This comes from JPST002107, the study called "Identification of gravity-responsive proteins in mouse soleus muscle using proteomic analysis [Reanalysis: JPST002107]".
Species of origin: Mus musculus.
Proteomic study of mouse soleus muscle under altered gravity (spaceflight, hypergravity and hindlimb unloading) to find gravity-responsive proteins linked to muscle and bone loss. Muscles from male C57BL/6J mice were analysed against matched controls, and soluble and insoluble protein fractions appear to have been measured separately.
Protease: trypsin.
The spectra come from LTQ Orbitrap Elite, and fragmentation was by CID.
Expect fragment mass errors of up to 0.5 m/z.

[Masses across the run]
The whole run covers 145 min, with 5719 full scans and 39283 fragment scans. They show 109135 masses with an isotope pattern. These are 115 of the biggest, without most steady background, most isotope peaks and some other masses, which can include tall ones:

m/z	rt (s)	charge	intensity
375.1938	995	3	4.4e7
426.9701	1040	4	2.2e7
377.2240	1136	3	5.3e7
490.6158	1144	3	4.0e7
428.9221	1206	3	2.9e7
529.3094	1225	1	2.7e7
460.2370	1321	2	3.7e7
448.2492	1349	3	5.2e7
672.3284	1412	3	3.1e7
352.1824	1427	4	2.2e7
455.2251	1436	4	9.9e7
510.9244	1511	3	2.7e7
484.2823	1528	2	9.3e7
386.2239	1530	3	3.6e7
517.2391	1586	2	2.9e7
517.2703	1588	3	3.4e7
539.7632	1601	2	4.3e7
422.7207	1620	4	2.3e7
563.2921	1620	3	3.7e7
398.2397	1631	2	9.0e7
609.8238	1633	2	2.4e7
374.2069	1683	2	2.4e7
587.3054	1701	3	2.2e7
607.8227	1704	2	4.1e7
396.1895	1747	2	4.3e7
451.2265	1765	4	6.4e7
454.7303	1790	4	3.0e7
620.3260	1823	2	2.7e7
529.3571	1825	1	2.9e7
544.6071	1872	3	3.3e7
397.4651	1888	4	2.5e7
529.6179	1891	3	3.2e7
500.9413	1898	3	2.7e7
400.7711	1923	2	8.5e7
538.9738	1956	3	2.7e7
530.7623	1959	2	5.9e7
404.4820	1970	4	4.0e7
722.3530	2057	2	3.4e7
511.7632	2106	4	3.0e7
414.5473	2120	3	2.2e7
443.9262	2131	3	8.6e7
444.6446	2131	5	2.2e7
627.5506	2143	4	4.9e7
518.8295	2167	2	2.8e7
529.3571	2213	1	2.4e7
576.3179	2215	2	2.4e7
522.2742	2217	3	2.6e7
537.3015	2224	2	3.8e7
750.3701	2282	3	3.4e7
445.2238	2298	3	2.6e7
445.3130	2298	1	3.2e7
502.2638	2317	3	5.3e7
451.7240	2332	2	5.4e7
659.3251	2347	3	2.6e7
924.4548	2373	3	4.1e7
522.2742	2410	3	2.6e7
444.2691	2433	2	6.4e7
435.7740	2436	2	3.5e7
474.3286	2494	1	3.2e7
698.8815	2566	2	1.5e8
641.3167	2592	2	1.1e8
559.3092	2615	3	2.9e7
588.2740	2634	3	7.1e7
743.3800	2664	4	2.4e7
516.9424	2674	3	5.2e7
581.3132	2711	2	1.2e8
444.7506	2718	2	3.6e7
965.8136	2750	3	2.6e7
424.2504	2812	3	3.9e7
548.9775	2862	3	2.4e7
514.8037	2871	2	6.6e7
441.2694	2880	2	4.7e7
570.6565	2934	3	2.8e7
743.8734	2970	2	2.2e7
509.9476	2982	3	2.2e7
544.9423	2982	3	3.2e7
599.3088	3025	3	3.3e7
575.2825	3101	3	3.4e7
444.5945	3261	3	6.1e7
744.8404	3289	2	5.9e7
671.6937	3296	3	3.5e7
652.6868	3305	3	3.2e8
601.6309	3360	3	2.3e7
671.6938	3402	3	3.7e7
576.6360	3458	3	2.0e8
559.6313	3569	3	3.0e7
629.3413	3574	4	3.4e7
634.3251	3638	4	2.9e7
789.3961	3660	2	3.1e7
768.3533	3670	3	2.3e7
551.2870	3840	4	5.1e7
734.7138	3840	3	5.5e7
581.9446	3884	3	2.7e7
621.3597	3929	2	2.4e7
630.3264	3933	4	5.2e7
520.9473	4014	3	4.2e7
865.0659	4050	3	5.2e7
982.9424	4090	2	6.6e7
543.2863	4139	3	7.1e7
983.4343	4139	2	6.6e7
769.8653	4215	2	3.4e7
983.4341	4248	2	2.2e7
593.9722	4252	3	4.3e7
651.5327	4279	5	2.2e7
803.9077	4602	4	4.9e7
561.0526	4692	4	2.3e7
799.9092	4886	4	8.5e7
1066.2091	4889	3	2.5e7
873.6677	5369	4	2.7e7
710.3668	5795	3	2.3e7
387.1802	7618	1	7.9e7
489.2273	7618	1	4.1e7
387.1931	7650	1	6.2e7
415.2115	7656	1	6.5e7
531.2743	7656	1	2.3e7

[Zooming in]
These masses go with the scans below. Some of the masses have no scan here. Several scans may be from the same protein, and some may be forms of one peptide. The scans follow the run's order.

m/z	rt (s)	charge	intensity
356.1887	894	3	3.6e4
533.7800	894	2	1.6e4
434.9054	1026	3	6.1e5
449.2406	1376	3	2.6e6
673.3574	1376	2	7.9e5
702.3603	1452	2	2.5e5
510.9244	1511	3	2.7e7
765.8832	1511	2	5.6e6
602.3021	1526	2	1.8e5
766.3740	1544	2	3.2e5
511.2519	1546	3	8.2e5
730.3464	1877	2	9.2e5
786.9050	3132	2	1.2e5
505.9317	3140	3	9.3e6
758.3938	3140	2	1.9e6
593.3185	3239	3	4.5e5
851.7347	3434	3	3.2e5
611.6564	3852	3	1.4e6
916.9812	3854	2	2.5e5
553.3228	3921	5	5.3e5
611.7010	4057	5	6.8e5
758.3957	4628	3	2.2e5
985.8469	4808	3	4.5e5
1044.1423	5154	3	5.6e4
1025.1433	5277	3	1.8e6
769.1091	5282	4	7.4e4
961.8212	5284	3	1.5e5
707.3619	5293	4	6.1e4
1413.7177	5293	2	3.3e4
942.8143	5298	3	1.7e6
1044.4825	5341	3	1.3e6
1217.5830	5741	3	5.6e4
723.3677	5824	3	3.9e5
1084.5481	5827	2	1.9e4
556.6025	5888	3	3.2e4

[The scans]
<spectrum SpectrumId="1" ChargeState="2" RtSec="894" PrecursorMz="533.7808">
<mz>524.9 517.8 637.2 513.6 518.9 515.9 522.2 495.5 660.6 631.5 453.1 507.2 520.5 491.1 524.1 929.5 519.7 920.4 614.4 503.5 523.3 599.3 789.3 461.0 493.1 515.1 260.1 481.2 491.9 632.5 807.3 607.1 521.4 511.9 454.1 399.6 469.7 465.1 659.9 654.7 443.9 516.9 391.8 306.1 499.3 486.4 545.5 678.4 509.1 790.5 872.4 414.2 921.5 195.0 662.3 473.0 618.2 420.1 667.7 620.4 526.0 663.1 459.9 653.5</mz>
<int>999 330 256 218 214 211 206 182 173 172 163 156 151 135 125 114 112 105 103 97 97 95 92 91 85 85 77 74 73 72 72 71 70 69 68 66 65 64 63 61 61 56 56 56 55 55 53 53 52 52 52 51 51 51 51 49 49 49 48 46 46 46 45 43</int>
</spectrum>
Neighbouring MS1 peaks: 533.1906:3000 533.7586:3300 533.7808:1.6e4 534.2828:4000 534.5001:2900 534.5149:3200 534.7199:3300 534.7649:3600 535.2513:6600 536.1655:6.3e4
Call: HGEEPKELK
Certainty: 0.99
Alternatives: nothing close
Protein: Myomesin-3 (Myom3, A2ABU4)
Ion assignments:
260.1 → y(2)
306.1 → b(3)-H2O
453.1 → b(4)
454.1 → b(4) isotope
499.3 → y(4)-H2O
522.2 → a(5)
524.9 → prec-H2O++
614.4 → y(5)
678.4 → b(6)
789.3 → b(7)-H2O
807.3 → b(7)
872.4 → y(7)
920.4 → b(8)
921.5 → b(8) isotope
929.5 → y(8)

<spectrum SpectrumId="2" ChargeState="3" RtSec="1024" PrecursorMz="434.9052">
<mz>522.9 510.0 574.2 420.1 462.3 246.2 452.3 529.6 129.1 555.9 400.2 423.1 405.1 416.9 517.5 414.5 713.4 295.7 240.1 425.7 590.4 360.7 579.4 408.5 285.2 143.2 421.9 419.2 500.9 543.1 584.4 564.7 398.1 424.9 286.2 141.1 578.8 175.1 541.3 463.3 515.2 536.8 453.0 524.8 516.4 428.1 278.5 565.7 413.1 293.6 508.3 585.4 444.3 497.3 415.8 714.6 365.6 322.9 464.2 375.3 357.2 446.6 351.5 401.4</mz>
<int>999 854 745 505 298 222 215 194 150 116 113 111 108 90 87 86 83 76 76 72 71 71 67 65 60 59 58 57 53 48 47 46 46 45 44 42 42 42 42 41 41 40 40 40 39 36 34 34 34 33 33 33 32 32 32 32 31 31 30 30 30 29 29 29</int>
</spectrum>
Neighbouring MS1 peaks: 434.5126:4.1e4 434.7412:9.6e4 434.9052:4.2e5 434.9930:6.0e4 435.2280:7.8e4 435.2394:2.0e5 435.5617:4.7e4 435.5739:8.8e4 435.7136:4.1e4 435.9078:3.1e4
Call: [Carbamidomethyl]-VKDALEKSEAR
Certainty: 0.80
Alternatives: VK[Carbamidomethyl]DALEKSEAR - 0.05
Positional isomers that this scan does not fully resolve.
Protein: Myosin-7 (Myh7, Q91Z83) (or a close relative)
Ion assignments for the first candidate:
129.1 → a(1)
175.1 → y(1)
246.2 → y(2)
285.2 → b(2)
295.7 → y(5)++
400.2 → b(3)
416.9 → y(7)++
452.3 → y(8)++
462.3 → y(4)
463.3 → y(4) isotope
510.0 → y(9)++
529.6 → b(9)++
555.9 → b(10)-H2O++
574.2 → y(10)++
584.4 → b(5)
590.4 → y(5)
713.4 → b(6)
714.6 → b(6) isotope

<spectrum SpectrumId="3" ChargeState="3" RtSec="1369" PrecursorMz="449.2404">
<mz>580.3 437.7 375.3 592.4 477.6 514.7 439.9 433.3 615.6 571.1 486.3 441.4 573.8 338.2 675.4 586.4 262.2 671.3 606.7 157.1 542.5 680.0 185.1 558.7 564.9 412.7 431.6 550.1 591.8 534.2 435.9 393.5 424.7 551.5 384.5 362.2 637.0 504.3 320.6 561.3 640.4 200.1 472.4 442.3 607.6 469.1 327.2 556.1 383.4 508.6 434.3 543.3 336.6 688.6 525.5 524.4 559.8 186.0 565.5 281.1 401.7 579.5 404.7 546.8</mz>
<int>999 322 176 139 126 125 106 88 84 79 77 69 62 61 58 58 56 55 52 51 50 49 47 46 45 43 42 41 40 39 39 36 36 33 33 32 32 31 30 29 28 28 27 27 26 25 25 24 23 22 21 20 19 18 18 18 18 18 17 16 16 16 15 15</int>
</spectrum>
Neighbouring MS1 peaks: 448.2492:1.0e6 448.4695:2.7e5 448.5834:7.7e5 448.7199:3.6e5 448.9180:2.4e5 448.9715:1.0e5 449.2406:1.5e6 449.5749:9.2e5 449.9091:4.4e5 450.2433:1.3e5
Call: AKLQTENGELSR
Certainty: 0.99
Alternatives: nothing close
Protein: Myosin-7 (Myh7, Q91Z83)
Ion assignments:
200.1 → b(2)
262.2 → y(2)
375.3 → y(3)
441.4 → b(4)
442.3 → b(4) isotope
477.6 → b(9)-H2O++
504.3 → y(4)
561.3 → y(5)
671.3 → b(6)
675.4 → y(6)

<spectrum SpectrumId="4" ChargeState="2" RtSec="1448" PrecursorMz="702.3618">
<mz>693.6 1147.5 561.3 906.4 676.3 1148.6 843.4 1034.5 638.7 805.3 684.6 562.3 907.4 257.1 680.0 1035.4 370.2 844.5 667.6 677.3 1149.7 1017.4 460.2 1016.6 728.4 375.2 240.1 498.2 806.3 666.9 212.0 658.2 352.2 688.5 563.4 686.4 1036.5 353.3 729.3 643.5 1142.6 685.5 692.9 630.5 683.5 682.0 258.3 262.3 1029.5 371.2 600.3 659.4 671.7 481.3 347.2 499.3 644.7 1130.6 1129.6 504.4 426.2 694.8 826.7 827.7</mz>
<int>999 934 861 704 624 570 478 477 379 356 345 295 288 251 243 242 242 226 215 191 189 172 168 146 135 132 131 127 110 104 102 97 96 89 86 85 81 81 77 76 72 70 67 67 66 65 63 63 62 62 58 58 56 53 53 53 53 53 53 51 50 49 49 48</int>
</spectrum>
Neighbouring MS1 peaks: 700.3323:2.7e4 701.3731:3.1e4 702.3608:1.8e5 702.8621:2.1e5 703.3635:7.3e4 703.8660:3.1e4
Compared with scan 3, the neutral mass is about 58.01 Da heavier. The peaks in common include scan 3's y(2), y(3), y(4) and y(5).
Call: AK[Carboxymethyl]LQTENGELSR
Certainty: 0.75
Alternatives: nothing close
Protein: Myosin-7 (Myh7, Q91Z83), if the peptide is right
Ion assignments:
240.1 → b(2)-H2O
262.3 → y(2)
375.2 → y(3)
481.3 → b(4)-H2O
504.4 → y(4)
561.3 → y(5)
562.3 → y(5) isotope
600.3 → b(5)
666.9 → y(11)++
693.6 → prec-H2O++
843.4 → b(7)
844.5 → b(7) isotope
1016.6 → y(9)-NH3
1029.5 → b(9)
1129.6 → y(10)-NH3
1142.6 → b(10)

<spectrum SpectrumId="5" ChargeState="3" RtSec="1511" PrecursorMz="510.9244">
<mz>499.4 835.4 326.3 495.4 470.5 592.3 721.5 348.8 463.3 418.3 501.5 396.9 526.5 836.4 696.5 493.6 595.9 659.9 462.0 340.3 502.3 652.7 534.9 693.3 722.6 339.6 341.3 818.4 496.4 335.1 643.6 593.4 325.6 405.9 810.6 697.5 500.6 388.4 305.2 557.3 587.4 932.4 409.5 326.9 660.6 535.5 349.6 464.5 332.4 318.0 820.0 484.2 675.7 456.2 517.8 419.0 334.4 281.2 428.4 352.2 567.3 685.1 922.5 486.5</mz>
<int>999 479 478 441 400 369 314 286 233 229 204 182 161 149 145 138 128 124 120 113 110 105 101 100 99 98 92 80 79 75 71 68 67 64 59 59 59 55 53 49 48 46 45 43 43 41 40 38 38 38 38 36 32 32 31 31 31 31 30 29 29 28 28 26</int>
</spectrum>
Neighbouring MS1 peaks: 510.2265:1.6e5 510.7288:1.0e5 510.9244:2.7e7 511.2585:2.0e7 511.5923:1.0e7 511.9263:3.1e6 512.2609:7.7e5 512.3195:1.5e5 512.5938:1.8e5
Call: KVLGNPSNEEMNAK
Certainty: 0.99
Alternatives: nothing close
Protein: Myosin light chain 1/3, skeletal muscle isoform (Myl1, P05977)
Ion assignments:
332.4 → y(3)
348.8 → b(7)++
396.9 → b(8)-H2O++
405.9 → b(8)++
418.3 → y(7)++
462.0 → y(8)++ or b(9)-NH3++
463.3 → y(4)
464.5 → y(4) isotope
470.5 → b(9)++
495.4 → b(5)-NH3
496.4 → b(5)-NH3 isotope
501.5 → y(9)-H2O++
534.9 → b(10)++
567.3 → y(10)++
592.3 → y(5)
593.4 → y(5) isotope
595.9 → y(11)++
652.7 → y(12)++
693.3 → b(13)++ or y(13)-H2O++
696.5 → b(7)
697.5 → b(7) isotope
721.5 → y(6)
722.6 → y(6) isotope
810.6 → b(8)
835.4 → y(7)
836.4 → y(7) isotope

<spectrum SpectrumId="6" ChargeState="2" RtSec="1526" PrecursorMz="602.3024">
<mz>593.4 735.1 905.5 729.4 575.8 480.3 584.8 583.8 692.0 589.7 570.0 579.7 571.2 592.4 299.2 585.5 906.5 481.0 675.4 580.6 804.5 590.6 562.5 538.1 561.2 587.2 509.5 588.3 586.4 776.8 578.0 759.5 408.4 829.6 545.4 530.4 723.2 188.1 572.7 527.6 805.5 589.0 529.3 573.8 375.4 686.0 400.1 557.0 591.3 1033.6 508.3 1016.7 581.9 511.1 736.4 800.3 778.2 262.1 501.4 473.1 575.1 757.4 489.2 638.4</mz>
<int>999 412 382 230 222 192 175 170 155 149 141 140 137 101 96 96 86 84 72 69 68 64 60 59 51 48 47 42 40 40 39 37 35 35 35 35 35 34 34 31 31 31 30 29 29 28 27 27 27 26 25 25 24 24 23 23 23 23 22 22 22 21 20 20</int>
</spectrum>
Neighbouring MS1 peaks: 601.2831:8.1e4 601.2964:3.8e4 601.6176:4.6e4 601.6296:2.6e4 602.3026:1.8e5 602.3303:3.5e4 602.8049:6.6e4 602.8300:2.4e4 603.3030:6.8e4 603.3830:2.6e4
Relative to scan 3, this peptide measures about 142.11 Da lighter. Shared peaks include scan 3's y(2), y(3) and y(6). Moved by the same mass: that scan's b(4) to 299.2 (b(2) here), b(6) to 529.3 (b(4) here).
Call: [Carbamidomethyl]-LQTENGELSR
Certainty: 0.75
Alternatives: nothing close
Protein: Myosin-7 (Myh7, Q91Z83), if the peptide is right
Ion assignments:
262.1 → y(2)
299.2 → b(2)
375.4 → y(3)
529.3 → b(4)
593.4 → prec-H2O++
675.4 → y(6)
804.5 → y(7)
805.5 → y(7) isotope
905.5 → y(8)
906.5 → y(8) isotope
1033.6 → y(9)

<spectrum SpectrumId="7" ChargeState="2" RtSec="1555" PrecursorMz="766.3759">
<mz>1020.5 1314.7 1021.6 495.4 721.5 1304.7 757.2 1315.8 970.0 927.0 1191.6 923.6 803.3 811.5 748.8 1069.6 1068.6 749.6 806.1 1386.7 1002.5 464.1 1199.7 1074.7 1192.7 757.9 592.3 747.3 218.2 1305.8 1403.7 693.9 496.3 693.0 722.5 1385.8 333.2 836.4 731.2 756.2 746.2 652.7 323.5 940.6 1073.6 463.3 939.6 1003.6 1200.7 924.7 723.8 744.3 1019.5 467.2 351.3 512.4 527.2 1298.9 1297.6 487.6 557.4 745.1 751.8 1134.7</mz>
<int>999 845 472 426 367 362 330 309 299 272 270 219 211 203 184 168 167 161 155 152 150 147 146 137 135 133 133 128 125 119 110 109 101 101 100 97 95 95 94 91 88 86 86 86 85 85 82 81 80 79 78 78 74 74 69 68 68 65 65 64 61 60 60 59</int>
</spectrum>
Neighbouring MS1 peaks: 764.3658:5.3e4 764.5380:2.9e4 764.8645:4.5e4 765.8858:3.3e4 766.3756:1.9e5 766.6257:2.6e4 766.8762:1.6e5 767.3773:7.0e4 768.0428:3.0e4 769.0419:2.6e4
Relative to scan 5, this peptide measures about 0.99 Da heavier. The peaks in common include that scan's y(4), y(5) and y(6).
Call: KVLGNPSN[Deamidated]EEMNAK
Certainty: 0.85
Alternatives: KVLGNPSNEEMN[Deamidated]AK - 0.15
Positional isomers that this scan does not fully resolve.
Protein: Myosin light chain 1/3, skeletal muscle isoform (Myl1, P05977)
Ion assignments for the first candidate:
218.2 → y(2)
323.5 → b(3)-H2O
463.3 → y(4)
495.4 → b(5)-NH3
496.3 → b(5)-NH3 isotope
512.4 → b(5)
592.3 → y(5)
721.5 → y(6)
722.5 → y(6) isotope
757.2 → prec-H2O++
811.5 → b(8)
836.4 → y(7)
923.6 → y(8) or b(9)-NH3
940.6 → b(9)
1002.5 → y(9)-H2O
1003.6 → y(9)-H2O isotope
1020.5 → y(9)
1021.6 → y(9) isotope
1069.6 → b(10)
1134.7 → y(10)
1191.6 → y(11)
1192.7 → y(11) isotope
1200.7 → b(11)
1297.6 → b(12)-NH3
1304.7 → y(12)
1305.8 → y(12) isotope
1314.7 → b(12)
1315.8 → b(12) isotope
1385.8 → b(13)
1386.7 → y(13)-NH3
1403.7 → y(13)

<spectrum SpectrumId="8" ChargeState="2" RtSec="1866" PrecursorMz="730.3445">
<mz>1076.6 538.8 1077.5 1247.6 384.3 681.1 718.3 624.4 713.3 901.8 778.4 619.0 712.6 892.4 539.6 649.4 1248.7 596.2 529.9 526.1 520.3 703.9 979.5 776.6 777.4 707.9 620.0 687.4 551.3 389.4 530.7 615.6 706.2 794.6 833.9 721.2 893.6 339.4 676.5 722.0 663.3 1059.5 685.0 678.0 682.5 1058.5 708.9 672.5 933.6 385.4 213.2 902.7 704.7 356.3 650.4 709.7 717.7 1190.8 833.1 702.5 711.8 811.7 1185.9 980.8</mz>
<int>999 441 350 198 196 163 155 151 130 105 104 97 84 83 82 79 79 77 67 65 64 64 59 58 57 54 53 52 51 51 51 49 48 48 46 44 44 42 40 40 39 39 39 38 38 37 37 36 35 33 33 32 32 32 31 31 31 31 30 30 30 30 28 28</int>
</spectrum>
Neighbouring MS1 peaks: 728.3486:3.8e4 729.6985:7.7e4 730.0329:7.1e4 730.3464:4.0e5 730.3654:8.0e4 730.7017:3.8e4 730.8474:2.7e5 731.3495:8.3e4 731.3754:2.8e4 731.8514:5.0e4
Call: VLGNPSNEEM[Carbamidomethyl]NAK
Certainty: 0.35
Alternatives: VLGNPSNEEMNAK[Carbamidomethyl] - 0.30
Positional isomers that this scan does not fully resolve.
Protein: Myosin light chain 1/3, skeletal muscle isoform (Myl1, P05977), if the peptide is right
Ion assignments for the first candidate:
213.2 → b(2)
356.3 → a(4)
384.3 → b(4)
385.4 → b(4) isotope
520.3 → y(4)
538.8 → y(9)++
551.3 → b(6)-NH3
624.4 → y(11)++
649.4 → y(5)
650.4 → y(5) isotope
681.1 → y(12)++
682.5 → b(7)
778.4 → y(6)
892.4 → y(7)
893.6 → y(7) isotope
979.5 → y(8)
1058.5 → y(9)-H2O
1059.5 → y(9)-NH3
1076.6 → y(9)
1077.5 → y(9) isotope
1247.6 → y(11)
1248.7 → y(11) isotope

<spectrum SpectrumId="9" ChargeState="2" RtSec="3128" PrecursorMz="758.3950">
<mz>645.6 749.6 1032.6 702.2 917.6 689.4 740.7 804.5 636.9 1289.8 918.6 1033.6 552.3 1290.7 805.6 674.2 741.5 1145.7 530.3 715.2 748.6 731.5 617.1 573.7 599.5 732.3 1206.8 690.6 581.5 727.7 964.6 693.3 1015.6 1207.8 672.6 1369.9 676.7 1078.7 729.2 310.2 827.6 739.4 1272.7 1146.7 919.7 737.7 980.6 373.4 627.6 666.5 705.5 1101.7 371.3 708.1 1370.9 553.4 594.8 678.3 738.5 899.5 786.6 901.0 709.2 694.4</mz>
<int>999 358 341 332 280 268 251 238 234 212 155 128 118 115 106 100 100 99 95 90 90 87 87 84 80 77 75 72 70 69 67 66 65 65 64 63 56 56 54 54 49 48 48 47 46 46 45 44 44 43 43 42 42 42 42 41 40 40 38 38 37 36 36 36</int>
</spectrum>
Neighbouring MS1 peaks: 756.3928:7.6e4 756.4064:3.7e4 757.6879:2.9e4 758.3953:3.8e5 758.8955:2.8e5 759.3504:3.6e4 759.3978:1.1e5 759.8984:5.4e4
Call: LLGSLDIDHNQYK
Certainty: 0.99
Alternatives: nothing close
Protein: Myosin-7 (Myh7, Q91Z83) (or a close relative)
Ion assignments:
310.2 → y(2)
371.3 → b(4)
552.3 → y(4)
553.4 → y(4) isotope
573.7 → y(9)++
581.5 → b(6)-H2O
599.5 → b(6)
617.1 → y(10)++
645.6 → y(11)++
689.4 → y(5)
702.2 → y(12)++
749.6 → prec-H2O++
786.6 → y(6)-H2O
804.5 → y(6)
805.6 → y(6) isotope
827.6 → b(8)
899.5 → y(7)-H2O
917.6 → y(7)
918.6 → y(7) isotope
964.6 → b(9)
1015.6 → y(8)-NH3
1032.6 → y(8)
1033.6 → y(8) isotope
1078.7 → b(10)
1145.7 → y(9)
1146.7 → y(9) isotope
1206.8 → b(11)
1207.8 → b(11) isotope
1272.7 → y(11)-NH3
1289.8 → y(11)
1290.7 → y(11) isotope
1369.9 → b(12)
1370.9 → b(12) isotope

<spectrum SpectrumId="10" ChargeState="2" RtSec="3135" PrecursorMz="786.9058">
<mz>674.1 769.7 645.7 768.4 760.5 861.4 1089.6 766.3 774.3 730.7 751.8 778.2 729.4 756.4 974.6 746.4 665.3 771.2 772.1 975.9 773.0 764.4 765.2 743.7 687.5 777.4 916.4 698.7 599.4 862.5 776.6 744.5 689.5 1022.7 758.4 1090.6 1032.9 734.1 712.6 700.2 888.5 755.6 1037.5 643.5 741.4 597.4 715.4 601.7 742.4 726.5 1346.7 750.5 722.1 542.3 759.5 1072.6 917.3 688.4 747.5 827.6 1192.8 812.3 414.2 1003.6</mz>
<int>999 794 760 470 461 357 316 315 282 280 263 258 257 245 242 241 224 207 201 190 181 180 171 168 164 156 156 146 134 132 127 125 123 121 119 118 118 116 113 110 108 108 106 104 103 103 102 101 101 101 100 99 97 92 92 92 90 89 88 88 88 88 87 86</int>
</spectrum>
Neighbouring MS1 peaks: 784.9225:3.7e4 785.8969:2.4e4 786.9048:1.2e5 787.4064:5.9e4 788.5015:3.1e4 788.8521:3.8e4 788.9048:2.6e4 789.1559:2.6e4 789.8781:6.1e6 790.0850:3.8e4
Relative to scan 9, the neutral mass is about 57.02 Da heavier. Recurring here: that scan's b(6) and b(8). Shifted by that mass, divided by the ion's charge: scan 9's y(5) to 746.4, y(6) to 861.4, y(7) to 974.6, y(8) to 1089.6, y(10)++ to 645.7.
Call: LLGSLDIDH[Carbamidomethyl]NQYK
Certainty: 0.70
Alternatives: nothing close
Protein: Myosin-7 (Myh7, Q91Z83) (or a close relative), if the peptide is right
Ion assignments:
599.4 → b(6)
645.7 → y(10)++
674.1 → y(11)++
712.6 → b(7)
729.4 → y(5)-NH3
730.7 → y(12)++
746.4 → y(5)
747.5 → y(5) isotope
778.2 → prec-H2O++
827.6 → b(8)
861.4 → y(6)
862.5 → y(6) isotope
974.6 → y(7)
1003.6 → b(9)-H2O
1072.6 → y(8)-NH3
1089.6 → y(8)
1090.6 → y(8) isotope
1346.7 → y(11)

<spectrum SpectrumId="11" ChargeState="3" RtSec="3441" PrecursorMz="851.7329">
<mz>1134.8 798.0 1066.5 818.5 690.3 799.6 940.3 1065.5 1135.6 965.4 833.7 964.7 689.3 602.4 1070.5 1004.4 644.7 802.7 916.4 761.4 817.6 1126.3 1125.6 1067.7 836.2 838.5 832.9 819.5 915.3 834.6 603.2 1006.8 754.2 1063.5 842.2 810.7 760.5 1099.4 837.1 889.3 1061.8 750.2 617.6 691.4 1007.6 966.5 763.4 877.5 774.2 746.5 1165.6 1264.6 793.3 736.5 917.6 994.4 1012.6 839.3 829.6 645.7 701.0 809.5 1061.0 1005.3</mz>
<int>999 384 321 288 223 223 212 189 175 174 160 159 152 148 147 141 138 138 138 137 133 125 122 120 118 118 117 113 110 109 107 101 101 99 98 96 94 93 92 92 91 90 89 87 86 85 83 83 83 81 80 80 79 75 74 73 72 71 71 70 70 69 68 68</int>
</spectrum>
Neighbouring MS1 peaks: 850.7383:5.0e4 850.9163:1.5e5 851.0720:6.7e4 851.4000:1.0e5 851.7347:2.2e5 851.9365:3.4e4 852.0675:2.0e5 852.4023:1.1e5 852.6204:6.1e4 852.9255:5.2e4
Call: VK[Carboxymethyl]EMTERLEDEEEMNAELTAK
Certainty: 0.40
Alternatives: nothing close
Protein: Myosin-7 (Myh7, Q91Z83) (or a close relative), if the peptide is right
Ion assignments:
690.3 → y(12)++
701.0 → b(11)-H2O++
746.5 → y(7)
877.5 → y(8)
1004.4 → y(17)++
1061.0 → y(18)-H2O++
1134.8 → y(19)++
1264.6 → y(11)

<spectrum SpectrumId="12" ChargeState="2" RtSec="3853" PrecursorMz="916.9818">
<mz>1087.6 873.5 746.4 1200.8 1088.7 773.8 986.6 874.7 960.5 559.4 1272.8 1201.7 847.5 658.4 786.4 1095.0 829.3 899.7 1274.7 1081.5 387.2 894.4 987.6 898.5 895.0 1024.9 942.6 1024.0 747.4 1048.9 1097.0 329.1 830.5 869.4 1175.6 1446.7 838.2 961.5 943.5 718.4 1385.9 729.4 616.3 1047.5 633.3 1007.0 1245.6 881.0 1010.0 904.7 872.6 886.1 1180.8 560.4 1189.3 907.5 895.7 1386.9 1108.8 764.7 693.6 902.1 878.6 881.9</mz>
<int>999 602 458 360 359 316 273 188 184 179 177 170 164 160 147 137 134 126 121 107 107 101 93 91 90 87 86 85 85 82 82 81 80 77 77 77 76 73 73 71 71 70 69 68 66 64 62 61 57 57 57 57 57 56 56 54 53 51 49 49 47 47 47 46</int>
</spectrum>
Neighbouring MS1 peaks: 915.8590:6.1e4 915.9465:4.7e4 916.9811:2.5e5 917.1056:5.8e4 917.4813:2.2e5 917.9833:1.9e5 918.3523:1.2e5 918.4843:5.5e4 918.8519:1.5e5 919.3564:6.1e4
Call: TGEC[Carbamidomethyl]K[Carbamidomethyl]ITLSQVGDVLR
Certainty: 0.85
Alternatives: [Carbamidomethyl]-TGEC[Carbamidomethyl]KITLSQVGDVLR - 0.05
Positional isomers that this scan does not fully resolve.
Protein: Myosin light chain 1/3, skeletal muscle isoform (Myl1, P05977)
Ion assignments for the first candidate:
387.2 → y(3)
559.4 → y(5)
560.4 → y(5) isotope
616.3 → b(5)-NH3
633.3 → b(5)
658.4 → y(6)
693.6 → y(12)++
718.4 → a(6)
729.4 → b(6)-NH3
746.4 → b(6)
747.4 → b(6) isotope
773.8 → y(13)++ or b(14)++
786.4 → y(7)
838.2 → y(14)++
847.5 → b(7)
873.5 → y(8)
874.7 → y(8) isotope
942.6 → b(8)-H2O
960.5 → b(8)
961.5 → b(8) isotope
986.6 → y(9)
987.6 → y(9) isotope
1047.5 → b(9)
1087.6 → y(10)
1088.7 → y(10) isotope
1175.6 → b(10)
1200.8 → y(11)
1201.7 → y(11) isotope
1274.7 → b(11)
1385.9 → y(12)
1386.9 → y(12) isotope
1446.7 → b(13)

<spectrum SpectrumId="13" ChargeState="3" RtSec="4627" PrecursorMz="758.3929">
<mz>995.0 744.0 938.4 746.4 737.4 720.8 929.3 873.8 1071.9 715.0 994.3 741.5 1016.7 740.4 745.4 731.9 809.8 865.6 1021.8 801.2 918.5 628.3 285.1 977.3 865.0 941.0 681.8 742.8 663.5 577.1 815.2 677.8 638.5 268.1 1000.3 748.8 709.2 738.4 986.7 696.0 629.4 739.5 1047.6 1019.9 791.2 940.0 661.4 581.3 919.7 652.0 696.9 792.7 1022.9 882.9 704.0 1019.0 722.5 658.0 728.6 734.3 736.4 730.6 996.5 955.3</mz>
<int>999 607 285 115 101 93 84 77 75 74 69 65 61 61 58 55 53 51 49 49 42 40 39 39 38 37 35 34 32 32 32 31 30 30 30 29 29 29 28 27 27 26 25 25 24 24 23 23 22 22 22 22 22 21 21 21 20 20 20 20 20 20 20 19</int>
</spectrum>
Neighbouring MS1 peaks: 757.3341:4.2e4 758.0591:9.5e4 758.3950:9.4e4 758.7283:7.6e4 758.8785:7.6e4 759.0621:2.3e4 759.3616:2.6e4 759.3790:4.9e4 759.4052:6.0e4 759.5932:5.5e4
Call: VK[Carboxymethyl]LEQQVDDLEGSLEQEKK
Certainty: 0.40
Alternatives: nothing close
Protein: Myosin-7 (Myh7, Q91Z83) (or a close relative), if the peptide is right
Ion assignments:
268.1 → b(2)-H2O
661.4 → y(5)
696.0 → y(12)++
745.4 → y(13)++
918.5 → y(8)
919.7 → y(8) isotope
929.3 → y(16)-H2O++ or y(16)-NH3++
938.4 → y(16)++
1047.6 → y(9)

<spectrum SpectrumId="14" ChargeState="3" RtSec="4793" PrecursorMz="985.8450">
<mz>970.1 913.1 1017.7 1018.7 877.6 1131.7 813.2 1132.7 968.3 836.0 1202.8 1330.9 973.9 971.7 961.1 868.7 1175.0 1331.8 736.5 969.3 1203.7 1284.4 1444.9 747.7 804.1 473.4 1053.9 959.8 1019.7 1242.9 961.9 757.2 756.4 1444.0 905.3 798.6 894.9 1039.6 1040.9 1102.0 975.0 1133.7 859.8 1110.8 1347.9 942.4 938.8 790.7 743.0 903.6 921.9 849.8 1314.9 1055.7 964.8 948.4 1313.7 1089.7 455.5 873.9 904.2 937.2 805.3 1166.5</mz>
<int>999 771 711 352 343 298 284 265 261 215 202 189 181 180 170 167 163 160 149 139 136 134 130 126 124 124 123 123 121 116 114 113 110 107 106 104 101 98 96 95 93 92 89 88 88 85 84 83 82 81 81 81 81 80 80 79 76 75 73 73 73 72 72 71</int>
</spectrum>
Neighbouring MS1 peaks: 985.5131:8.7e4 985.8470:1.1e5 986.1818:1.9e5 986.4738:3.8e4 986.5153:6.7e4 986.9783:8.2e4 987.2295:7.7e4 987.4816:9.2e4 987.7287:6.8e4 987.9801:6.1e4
Call: KDQTPGKGTLEDQIIQ[Deamidated]ANPALEAFGNAK
Certainty: 0.30
Alternatives: KDQ[Deamidated]TPGKGTLEDQIIQANPALEAFGNAK - 0.25; KDQTPGKGTLEDQIIQAN[Deamidated]PALEAFGNAK - 0.15; KDQTPGKGTLEDQ[Deamidated]IIQANPALEAFGNAK - 0.10
Positional isomers that this scan does not fully resolve.
Protein: Myosin-7 (Myh7, Q91Z83), if the peptide is right
Ion assignments for the first candidate:
455.5 → b(4)-H2O
473.4 → b(4)
736.5 → y(7)
747.7 → b(14)-H2O++
756.4 → b(14)++
804.1 → b(15)-H2O++
813.2 → b(15)++
868.7 → b(16)-H2O++
877.6 → b(16)++
903.6 → y(9)-NH3
904.2 → b(17)-H2O++
913.1 → b(17)++
961.1 → b(18)-H2O++
970.1 → b(18)++
1017.7 → y(10)
1110.8 → b(21)++
1131.7 → y(11)
1132.7 → y(11) isotope
1202.8 → y(12)
1203.7 → y(12) isotope
1284.4 → b(24)++
1313.7 → y(13)-H2O
1347.9 → y(26)-H2O++
1444.9 → y(14)

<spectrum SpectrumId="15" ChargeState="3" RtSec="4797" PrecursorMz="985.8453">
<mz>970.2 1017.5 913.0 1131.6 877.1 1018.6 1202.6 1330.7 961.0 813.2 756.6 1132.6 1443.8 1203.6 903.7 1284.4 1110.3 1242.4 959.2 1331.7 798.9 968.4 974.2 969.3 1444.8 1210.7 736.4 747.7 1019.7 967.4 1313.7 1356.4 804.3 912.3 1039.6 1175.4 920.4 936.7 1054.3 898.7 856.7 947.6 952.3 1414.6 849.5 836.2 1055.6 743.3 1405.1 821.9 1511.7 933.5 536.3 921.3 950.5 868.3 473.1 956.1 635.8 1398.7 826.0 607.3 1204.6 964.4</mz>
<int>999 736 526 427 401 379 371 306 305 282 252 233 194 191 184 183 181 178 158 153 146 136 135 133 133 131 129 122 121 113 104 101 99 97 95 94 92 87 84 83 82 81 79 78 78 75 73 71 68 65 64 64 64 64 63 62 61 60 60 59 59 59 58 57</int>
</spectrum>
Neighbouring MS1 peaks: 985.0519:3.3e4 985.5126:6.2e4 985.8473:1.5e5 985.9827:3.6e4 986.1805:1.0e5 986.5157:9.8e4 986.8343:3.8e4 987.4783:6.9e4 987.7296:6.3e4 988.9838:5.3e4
Call: KDQTPGKGTLEDQIIQAN[Deamidated]PALEAFGNAK
Certainty: 0.45
Alternatives: KDQTPGKGTLEDQIIQ[Deamidated]ANPALEAFGNAK - 0.30; KDQTPGKGTLEDQ[Deamidated]IIQANPALEAFGNAK - 0.15
Positional isomers that this scan does not fully resolve.
Protein: Myosin-7 (Myh7, Q91Z83)
Ion assignments for the first candidate:
473.1 → b(4)
536.3 → y(5)
607.3 → y(6)
635.8 → b(12)++
736.4 → y(7)
756.6 → b(14)++
813.2 → b(15)++
849.5 → y(8)
877.1 → b(16)++
913.0 → b(17)++
920.4 → y(9)
921.3 → y(9) isotope
961.0 → b(18)-H2O++
970.2 → b(18)++
1017.5 → y(10)
1054.3 → b(20)++
1132.6 → y(11)
1175.4 → b(22)++
1203.6 → y(12)
1204.6 → y(12) isotope
1210.7 → b(23)++
1242.4 → y(24)++
1284.4 → b(24)++
1313.7 → y(13)-H2O
1331.7 → y(13)
1398.7 → b(13)
1511.7 → b(14)

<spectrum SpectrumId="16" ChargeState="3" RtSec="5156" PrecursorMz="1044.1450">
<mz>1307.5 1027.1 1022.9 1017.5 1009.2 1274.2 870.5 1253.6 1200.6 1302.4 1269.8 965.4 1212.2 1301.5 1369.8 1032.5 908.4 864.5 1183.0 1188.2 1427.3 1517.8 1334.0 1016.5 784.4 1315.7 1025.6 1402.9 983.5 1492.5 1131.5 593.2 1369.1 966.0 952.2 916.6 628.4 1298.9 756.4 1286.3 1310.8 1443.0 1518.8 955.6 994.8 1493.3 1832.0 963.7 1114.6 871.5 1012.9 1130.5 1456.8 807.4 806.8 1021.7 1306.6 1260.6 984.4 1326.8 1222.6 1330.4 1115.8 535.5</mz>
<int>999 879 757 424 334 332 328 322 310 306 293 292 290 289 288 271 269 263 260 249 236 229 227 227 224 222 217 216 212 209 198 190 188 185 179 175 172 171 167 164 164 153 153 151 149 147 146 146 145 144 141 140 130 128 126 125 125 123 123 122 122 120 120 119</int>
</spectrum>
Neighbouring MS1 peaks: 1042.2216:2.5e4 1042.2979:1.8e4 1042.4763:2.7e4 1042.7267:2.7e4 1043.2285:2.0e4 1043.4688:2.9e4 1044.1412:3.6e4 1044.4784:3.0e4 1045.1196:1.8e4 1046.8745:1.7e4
Call: unknown

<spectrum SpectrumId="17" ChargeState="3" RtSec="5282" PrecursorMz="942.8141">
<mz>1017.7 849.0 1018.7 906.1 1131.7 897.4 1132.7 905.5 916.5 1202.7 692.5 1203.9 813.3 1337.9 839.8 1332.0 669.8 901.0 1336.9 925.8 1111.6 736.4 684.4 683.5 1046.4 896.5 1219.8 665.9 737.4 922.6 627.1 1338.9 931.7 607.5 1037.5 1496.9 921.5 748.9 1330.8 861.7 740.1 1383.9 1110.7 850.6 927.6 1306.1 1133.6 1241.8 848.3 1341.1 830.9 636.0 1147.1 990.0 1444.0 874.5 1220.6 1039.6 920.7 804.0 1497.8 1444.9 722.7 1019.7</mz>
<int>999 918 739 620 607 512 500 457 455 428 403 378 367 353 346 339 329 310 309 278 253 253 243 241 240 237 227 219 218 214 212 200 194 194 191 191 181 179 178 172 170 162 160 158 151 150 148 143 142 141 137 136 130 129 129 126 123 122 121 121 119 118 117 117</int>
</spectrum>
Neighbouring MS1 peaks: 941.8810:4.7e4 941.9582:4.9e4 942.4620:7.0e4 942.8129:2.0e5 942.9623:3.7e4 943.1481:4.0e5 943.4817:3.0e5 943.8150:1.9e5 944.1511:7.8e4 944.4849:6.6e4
Call: DQTPGKGTLEDQIIQANPALEAFGNAK
Certainty: 0.99
Alternatives: nothing close
Protein: Myosin-7 (Myh7, Q91Z83)
Ion assignments:
607.5 → y(6)
636.0 → b(12)++
665.9 → y(13)++
683.5 → b(13)-H2O++
684.4 → b(7)
692.5 → b(13)++
722.7 → y(14)++
736.4 → y(7)
740.1 → b(14)-H2O++
748.9 → b(14)++
804.0 → b(15)-H2O++
813.3 → b(15)++
896.5 → b(17)-H2O++
901.0 → y(17)++
905.5 → b(17)++
920.7 → y(9)
1017.7 → y(10)
1018.7 → y(10) isotope
1046.4 → b(20)++
1110.7 → b(21)++
1131.7 → y(11)
1132.7 → y(11) isotope
1202.7 → y(12)
1203.9 → y(12) isotope
1219.8 → b(23)++
1241.8 → y(24)++
1330.8 → y(13)
1332.0 → b(26)-H2O++
1341.1 → b(26)++
1383.9 → b(13)
1444.0 → y(14)
1444.9 → y(14) isotope
1496.9 → b(14)
1497.8 → b(14) isotope

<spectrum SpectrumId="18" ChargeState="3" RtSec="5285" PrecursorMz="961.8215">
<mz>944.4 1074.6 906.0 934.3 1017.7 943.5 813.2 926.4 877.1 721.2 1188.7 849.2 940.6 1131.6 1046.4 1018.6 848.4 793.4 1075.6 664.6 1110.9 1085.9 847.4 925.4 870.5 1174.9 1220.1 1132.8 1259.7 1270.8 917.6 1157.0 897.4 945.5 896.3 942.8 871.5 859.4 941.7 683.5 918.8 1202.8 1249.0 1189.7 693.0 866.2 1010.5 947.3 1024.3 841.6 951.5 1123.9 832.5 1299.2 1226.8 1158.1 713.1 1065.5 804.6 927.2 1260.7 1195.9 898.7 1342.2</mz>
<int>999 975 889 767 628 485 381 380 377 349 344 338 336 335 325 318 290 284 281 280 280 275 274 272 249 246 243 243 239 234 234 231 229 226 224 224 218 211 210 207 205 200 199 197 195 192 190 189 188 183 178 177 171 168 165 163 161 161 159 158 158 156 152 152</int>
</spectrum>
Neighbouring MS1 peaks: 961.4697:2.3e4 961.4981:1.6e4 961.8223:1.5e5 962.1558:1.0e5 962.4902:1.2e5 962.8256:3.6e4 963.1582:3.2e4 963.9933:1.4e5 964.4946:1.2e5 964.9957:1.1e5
Call: unassigned

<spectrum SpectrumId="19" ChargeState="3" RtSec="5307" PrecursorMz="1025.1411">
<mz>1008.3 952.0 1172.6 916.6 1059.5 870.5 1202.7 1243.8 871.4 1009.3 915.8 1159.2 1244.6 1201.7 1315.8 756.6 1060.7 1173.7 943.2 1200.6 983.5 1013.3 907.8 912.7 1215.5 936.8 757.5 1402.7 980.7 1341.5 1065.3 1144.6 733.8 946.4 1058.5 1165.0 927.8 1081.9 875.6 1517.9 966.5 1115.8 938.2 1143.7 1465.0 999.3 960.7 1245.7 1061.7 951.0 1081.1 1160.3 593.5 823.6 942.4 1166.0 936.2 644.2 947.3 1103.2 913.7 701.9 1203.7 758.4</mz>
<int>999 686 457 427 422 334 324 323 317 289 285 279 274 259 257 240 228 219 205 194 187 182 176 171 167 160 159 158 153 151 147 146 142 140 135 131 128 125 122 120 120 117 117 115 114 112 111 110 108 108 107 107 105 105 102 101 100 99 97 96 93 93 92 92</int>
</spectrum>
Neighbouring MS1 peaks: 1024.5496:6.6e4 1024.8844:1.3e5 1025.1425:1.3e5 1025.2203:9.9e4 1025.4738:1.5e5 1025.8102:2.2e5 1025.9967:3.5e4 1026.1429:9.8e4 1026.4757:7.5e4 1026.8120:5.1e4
Call: MKEEEVEALLAGQEDSNGC[Carbamidomethyl]INYEAFVK
Certainty: 0.99
Alternatives: nothing close
Protein: Myosin light chain 1/3, skeletal muscle isoform (Myl1, P05977)
Ion assignments:
823.6 → y(14)++
870.5 → y(7)
946.4 → b(8)
947.3 → b(8) isotope
983.5 → y(8)
1008.3 → y(18)++
1059.5 → b(9)
1060.7 → b(9) isotope
1143.7 → y(9)
1144.6 → a(10)
1172.6 → b(10)
1173.7 → b(10) isotope
1200.6 → y(10)
1243.8 → b(11)

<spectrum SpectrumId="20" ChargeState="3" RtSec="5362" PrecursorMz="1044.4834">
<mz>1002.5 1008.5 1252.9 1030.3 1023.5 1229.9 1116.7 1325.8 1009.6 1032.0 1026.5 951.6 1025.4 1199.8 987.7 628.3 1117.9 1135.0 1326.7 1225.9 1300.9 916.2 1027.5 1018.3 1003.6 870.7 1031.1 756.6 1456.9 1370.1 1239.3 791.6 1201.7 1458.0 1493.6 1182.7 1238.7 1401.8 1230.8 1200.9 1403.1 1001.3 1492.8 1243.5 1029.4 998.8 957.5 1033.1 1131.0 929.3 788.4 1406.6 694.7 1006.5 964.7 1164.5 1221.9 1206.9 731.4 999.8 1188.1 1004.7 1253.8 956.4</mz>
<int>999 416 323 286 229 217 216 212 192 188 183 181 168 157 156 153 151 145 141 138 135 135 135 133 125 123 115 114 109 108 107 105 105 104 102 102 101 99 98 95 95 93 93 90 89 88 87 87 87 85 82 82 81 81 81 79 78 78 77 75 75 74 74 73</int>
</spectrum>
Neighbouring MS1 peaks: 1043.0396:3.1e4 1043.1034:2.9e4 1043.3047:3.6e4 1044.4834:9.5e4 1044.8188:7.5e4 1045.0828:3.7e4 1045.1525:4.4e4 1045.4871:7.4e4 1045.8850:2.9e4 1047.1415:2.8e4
Call: MK[Carboxymethyl]EEEVEALLAGQEDSNGC[Carbamidomethyl]INYEAFVK
Certainty: 0.35
Alternatives: nothing close
Protein: Myosin light chain 1/3, skeletal muscle isoform (Myl1, P05977), if the peptide is right
Ion assignments:
756.6 → y(6)
916.2 → y(16)++
951.6 → y(17)++
1164.5 → y(21)++
1370.1 → b(24)++
1401.8 → y(12)

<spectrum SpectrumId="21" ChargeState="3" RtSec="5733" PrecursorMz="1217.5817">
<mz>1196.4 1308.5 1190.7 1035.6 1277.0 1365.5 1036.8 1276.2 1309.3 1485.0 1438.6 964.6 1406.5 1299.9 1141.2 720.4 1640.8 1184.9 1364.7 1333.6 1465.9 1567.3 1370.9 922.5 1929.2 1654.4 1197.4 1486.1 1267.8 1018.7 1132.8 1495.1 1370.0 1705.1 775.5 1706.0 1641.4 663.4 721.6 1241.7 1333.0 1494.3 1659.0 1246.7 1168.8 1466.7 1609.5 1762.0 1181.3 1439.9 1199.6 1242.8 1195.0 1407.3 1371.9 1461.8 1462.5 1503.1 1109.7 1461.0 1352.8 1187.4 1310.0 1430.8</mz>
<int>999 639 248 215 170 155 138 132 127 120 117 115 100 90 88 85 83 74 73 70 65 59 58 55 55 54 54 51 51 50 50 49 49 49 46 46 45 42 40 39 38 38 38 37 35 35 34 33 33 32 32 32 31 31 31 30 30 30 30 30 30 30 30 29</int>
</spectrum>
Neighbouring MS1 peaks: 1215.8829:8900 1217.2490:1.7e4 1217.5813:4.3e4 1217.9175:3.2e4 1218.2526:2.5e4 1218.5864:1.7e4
Call: KIEFEQFLPMM[Oxidation]QAISN[Deamidated]NKDQGGYEDFVEGLR
Certainty: 0.40
Alternatives: KIEFEQFLPMM[Oxidation]QAISNN[Deamidated]KDQGGYEDFVEGLR - 0.30; KIEFEQFLPMM[Oxidation]QAISNNKDQ[Deamidated]GGYEDFVEGLR - 0.10; KIEFEQFLPMM[Oxidation]Q[Deamidated]AISNNKDQGGYEDFVEGLR - 0.05
Positional isomers that this scan does not fully resolve.
Protein: Myosin light chain 1/3, skeletal muscle isoform (Myl1, P05977)
Ion assignments for the first candidate:
720.4 → y(6)
775.5 → b(6)
922.5 → b(7)
964.6 → y(8)
1018.7 → b(8)-NH3
1035.6 → b(8)
1036.8 → b(8) isotope
1109.7 → y(9)-H2O
1132.8 → b(9)
1184.9 → y(10)
1196.4 → b(20)-H2O++
1241.7 → y(11)
1242.8 → y(11) isotope
1246.7 → b(10)-NH3
1299.9 → y(23)-H2O++
1308.5 → y(23)++
1352.8 → y(12)-NH3
1365.5 → y(24)++
1438.6 → y(25)++
1485.0 → y(13)
1486.1 → y(13) isotope
1567.3 → y(27)++
1640.8 → y(28)++
1762.0 → y(30)++
1929.2 → y(17)

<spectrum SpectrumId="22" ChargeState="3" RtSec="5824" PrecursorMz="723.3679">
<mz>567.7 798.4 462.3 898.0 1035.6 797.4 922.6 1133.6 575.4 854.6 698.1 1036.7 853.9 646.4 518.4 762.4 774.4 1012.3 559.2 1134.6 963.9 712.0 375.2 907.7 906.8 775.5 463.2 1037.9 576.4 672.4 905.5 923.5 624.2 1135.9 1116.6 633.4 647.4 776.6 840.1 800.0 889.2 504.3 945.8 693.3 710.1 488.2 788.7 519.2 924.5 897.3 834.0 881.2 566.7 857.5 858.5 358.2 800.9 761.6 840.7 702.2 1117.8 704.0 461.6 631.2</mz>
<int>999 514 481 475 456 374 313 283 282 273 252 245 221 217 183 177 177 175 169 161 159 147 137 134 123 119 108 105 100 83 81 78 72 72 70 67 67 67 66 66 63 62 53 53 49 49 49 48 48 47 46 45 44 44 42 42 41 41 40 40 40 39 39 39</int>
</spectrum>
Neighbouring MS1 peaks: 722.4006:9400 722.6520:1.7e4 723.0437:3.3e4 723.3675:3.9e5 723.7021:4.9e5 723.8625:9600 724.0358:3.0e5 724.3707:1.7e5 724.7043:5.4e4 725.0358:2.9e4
Call: KIEFEQFLPMMQAISNNK
Certainty: 0.99
Alternatives: nothing close
Protein: Myosin light chain 1/3, skeletal muscle isoform (Myl1, P05977)
Ion assignments:
358.2 → y(3)-NH3
375.2 → y(3)
462.3 → y(4)
463.2 → y(4) isotope
518.4 → b(4)
567.7 → y(10)++
575.4 → y(5)
576.4 → y(5) isotope
646.4 → y(6)
698.1 → b(11)++
774.4 → y(7)
797.4 → b(13)++
853.9 → b(14)++
905.5 → y(8)
922.6 → b(7)
923.5 → b(7) isotope
963.9 → y(16)++
1035.6 → b(8)
1036.7 → b(8) isotope
1116.6 → y(10)-NH3
1133.6 → y(10)
1134.6 → y(10) isotope

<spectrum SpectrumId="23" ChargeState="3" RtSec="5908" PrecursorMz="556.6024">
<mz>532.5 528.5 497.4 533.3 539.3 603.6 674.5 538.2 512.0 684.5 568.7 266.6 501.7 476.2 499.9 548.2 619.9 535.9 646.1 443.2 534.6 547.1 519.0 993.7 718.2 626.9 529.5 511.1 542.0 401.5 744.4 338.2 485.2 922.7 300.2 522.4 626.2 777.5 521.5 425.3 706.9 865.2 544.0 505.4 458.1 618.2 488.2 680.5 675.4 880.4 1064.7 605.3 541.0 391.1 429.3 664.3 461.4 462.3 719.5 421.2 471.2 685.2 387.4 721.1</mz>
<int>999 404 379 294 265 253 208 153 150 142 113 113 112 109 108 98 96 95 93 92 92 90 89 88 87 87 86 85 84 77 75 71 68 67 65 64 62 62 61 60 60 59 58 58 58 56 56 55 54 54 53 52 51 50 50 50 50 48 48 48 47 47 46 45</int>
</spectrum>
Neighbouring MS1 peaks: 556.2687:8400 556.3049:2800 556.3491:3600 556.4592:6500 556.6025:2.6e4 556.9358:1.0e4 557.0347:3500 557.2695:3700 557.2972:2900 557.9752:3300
Call: [Carbamyl]-ADAEM[Oxidation]AAFGAAAPFLR
Certainty: 0.75
Alternatives: nothing close
Protein: Myosin-7 (Myh7, Q91Z83), if the peptide is right
Ion assignments:
497.4 → b(10)++
511.1 → y(10)++
532.5 → y(4)
568.7 → b(12)++
603.6 → y(5)
619.9 → y(12)++
674.5 → y(6)
675.4 → y(6) isotope
684.5 → y(13)++
777.5 → y(15)++

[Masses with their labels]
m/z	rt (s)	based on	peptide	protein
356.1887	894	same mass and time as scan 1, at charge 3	HGEEPKELK	Myom3
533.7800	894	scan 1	HGEEPKELK	Myom3
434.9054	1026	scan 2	[Carbamidomethyl]-VKDALEKSEAR (site uncertain)	Myh7 (or a close relative)
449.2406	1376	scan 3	AKLQTENGELSR	Myh7
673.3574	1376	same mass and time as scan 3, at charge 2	AKLQTENGELSR	Myh7
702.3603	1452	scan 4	AK[Carboxymethyl]LQTENGELSR (uncertain)	Myh7, if the peptide is right
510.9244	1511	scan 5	KVLGNPSNEEMNAK	Myl1
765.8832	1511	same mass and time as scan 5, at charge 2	KVLGNPSNEEMNAK	Myl1
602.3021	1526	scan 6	[Carbamidomethyl]-LQTENGELSR (uncertain)	Myh7, if the peptide is right
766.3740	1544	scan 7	KVLGNPSN[Deamidated]EEMNAK (site uncertain)	Myl1
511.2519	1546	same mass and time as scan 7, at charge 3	KVLGNPSN[Deamidated]EEMNAK (site uncertain)	Myl1
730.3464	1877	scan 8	VLGNPSNEEM[Carbamidomethyl]NAK (only a guess)	Myl1, if the peptide is right
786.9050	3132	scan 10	LLGSLDIDH[Carbamidomethyl]NQYK (uncertain)	Myh7 (or a close relative), if the peptide is right
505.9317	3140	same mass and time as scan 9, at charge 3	LLGSLDIDHNQYK	Myh7 (or a close relative)
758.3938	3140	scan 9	LLGSLDIDHNQYK	Myh7 (or a close relative)
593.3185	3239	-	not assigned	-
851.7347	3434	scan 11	VK[Carboxymethyl]EMTERLEDEEEMNAELTAK (only a guess)	Myh7 (or a close relative), if the peptide is right
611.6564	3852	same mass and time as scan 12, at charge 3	TGEC[Carbamidomethyl]K[Carbamidomethyl]ITLSQVGDVLR (site uncertain)	Myl1
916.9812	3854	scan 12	TGEC[Carbamidomethyl]K[Carbamidomethyl]ITLSQVGDVLR (site uncertain)	Myl1
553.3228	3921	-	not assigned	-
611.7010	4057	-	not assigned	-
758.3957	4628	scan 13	VK[Carboxymethyl]LEQQVDDLEGSLEQEKK (only a guess)	Myh7 (or a close relative), if the peptide is right
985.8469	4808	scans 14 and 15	KDQTPGKGTLEDQIIQAN[Deamidated]PALEAFGNAK (site uncertain)	Myh7
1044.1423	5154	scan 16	not assigned	-
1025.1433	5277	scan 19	MKEEEVEALLAGQEDSNGC[Carbamidomethyl]INYEAFVK	Myl1
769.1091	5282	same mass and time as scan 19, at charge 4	MKEEEVEALLAGQEDSNGC[Carbamidomethyl]INYEAFVK	Myl1
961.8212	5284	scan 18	not assigned	-
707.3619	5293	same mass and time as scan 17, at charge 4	DQTPGKGTLEDQIIQANPALEAFGNAK	Myh7
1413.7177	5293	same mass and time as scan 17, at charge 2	DQTPGKGTLEDQIIQANPALEAFGNAK	Myh7
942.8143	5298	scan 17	DQTPGKGTLEDQIIQANPALEAFGNAK	Myh7
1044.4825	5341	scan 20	MK[Carboxymethyl]EEEVEALLAGQEDSNGC[Carbamidomethyl]INYEAFVK (only a guess)	Myl1, if the peptide is right
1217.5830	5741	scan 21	KIEFEQFLPMM[Oxidation]QAISN[Deamidated]NKDQGGYEDFVEGLR (site uncertain)	Myl1
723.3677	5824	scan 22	KIEFEQFLPMMQAISNNK	Myl1
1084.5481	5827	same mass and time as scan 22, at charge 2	KIEFEQFLPMMQAISNNK	Myl1
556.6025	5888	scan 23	[Carbamyl]-ADAEM[Oxidation]AAFGAAAPFLR (uncertain)	Myh7, if the peptide is right

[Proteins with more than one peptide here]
- Scans 2, 3, 9, 15 and 17: 5 peptides of Myosin-7 (Myh7, Q91Z83). These scans cover residues 207-234, 745-757, 859-869 and 1278-1289 of its 1935 residues. 2 of the peptides could also come from a close relative. Scans 4, 6, 10, 11, 13, 14 and 23 may belong here too.
- Scans 5, 7, 12, 19, 21 and 22: 5 peptides of Myosin light chain 1/3, skeletal muscle isoform (Myl1, P05977). These scans cover residues 59-74, 87-131 and 157-183 of its 188 residues. Scans 8 and 20 may belong here too.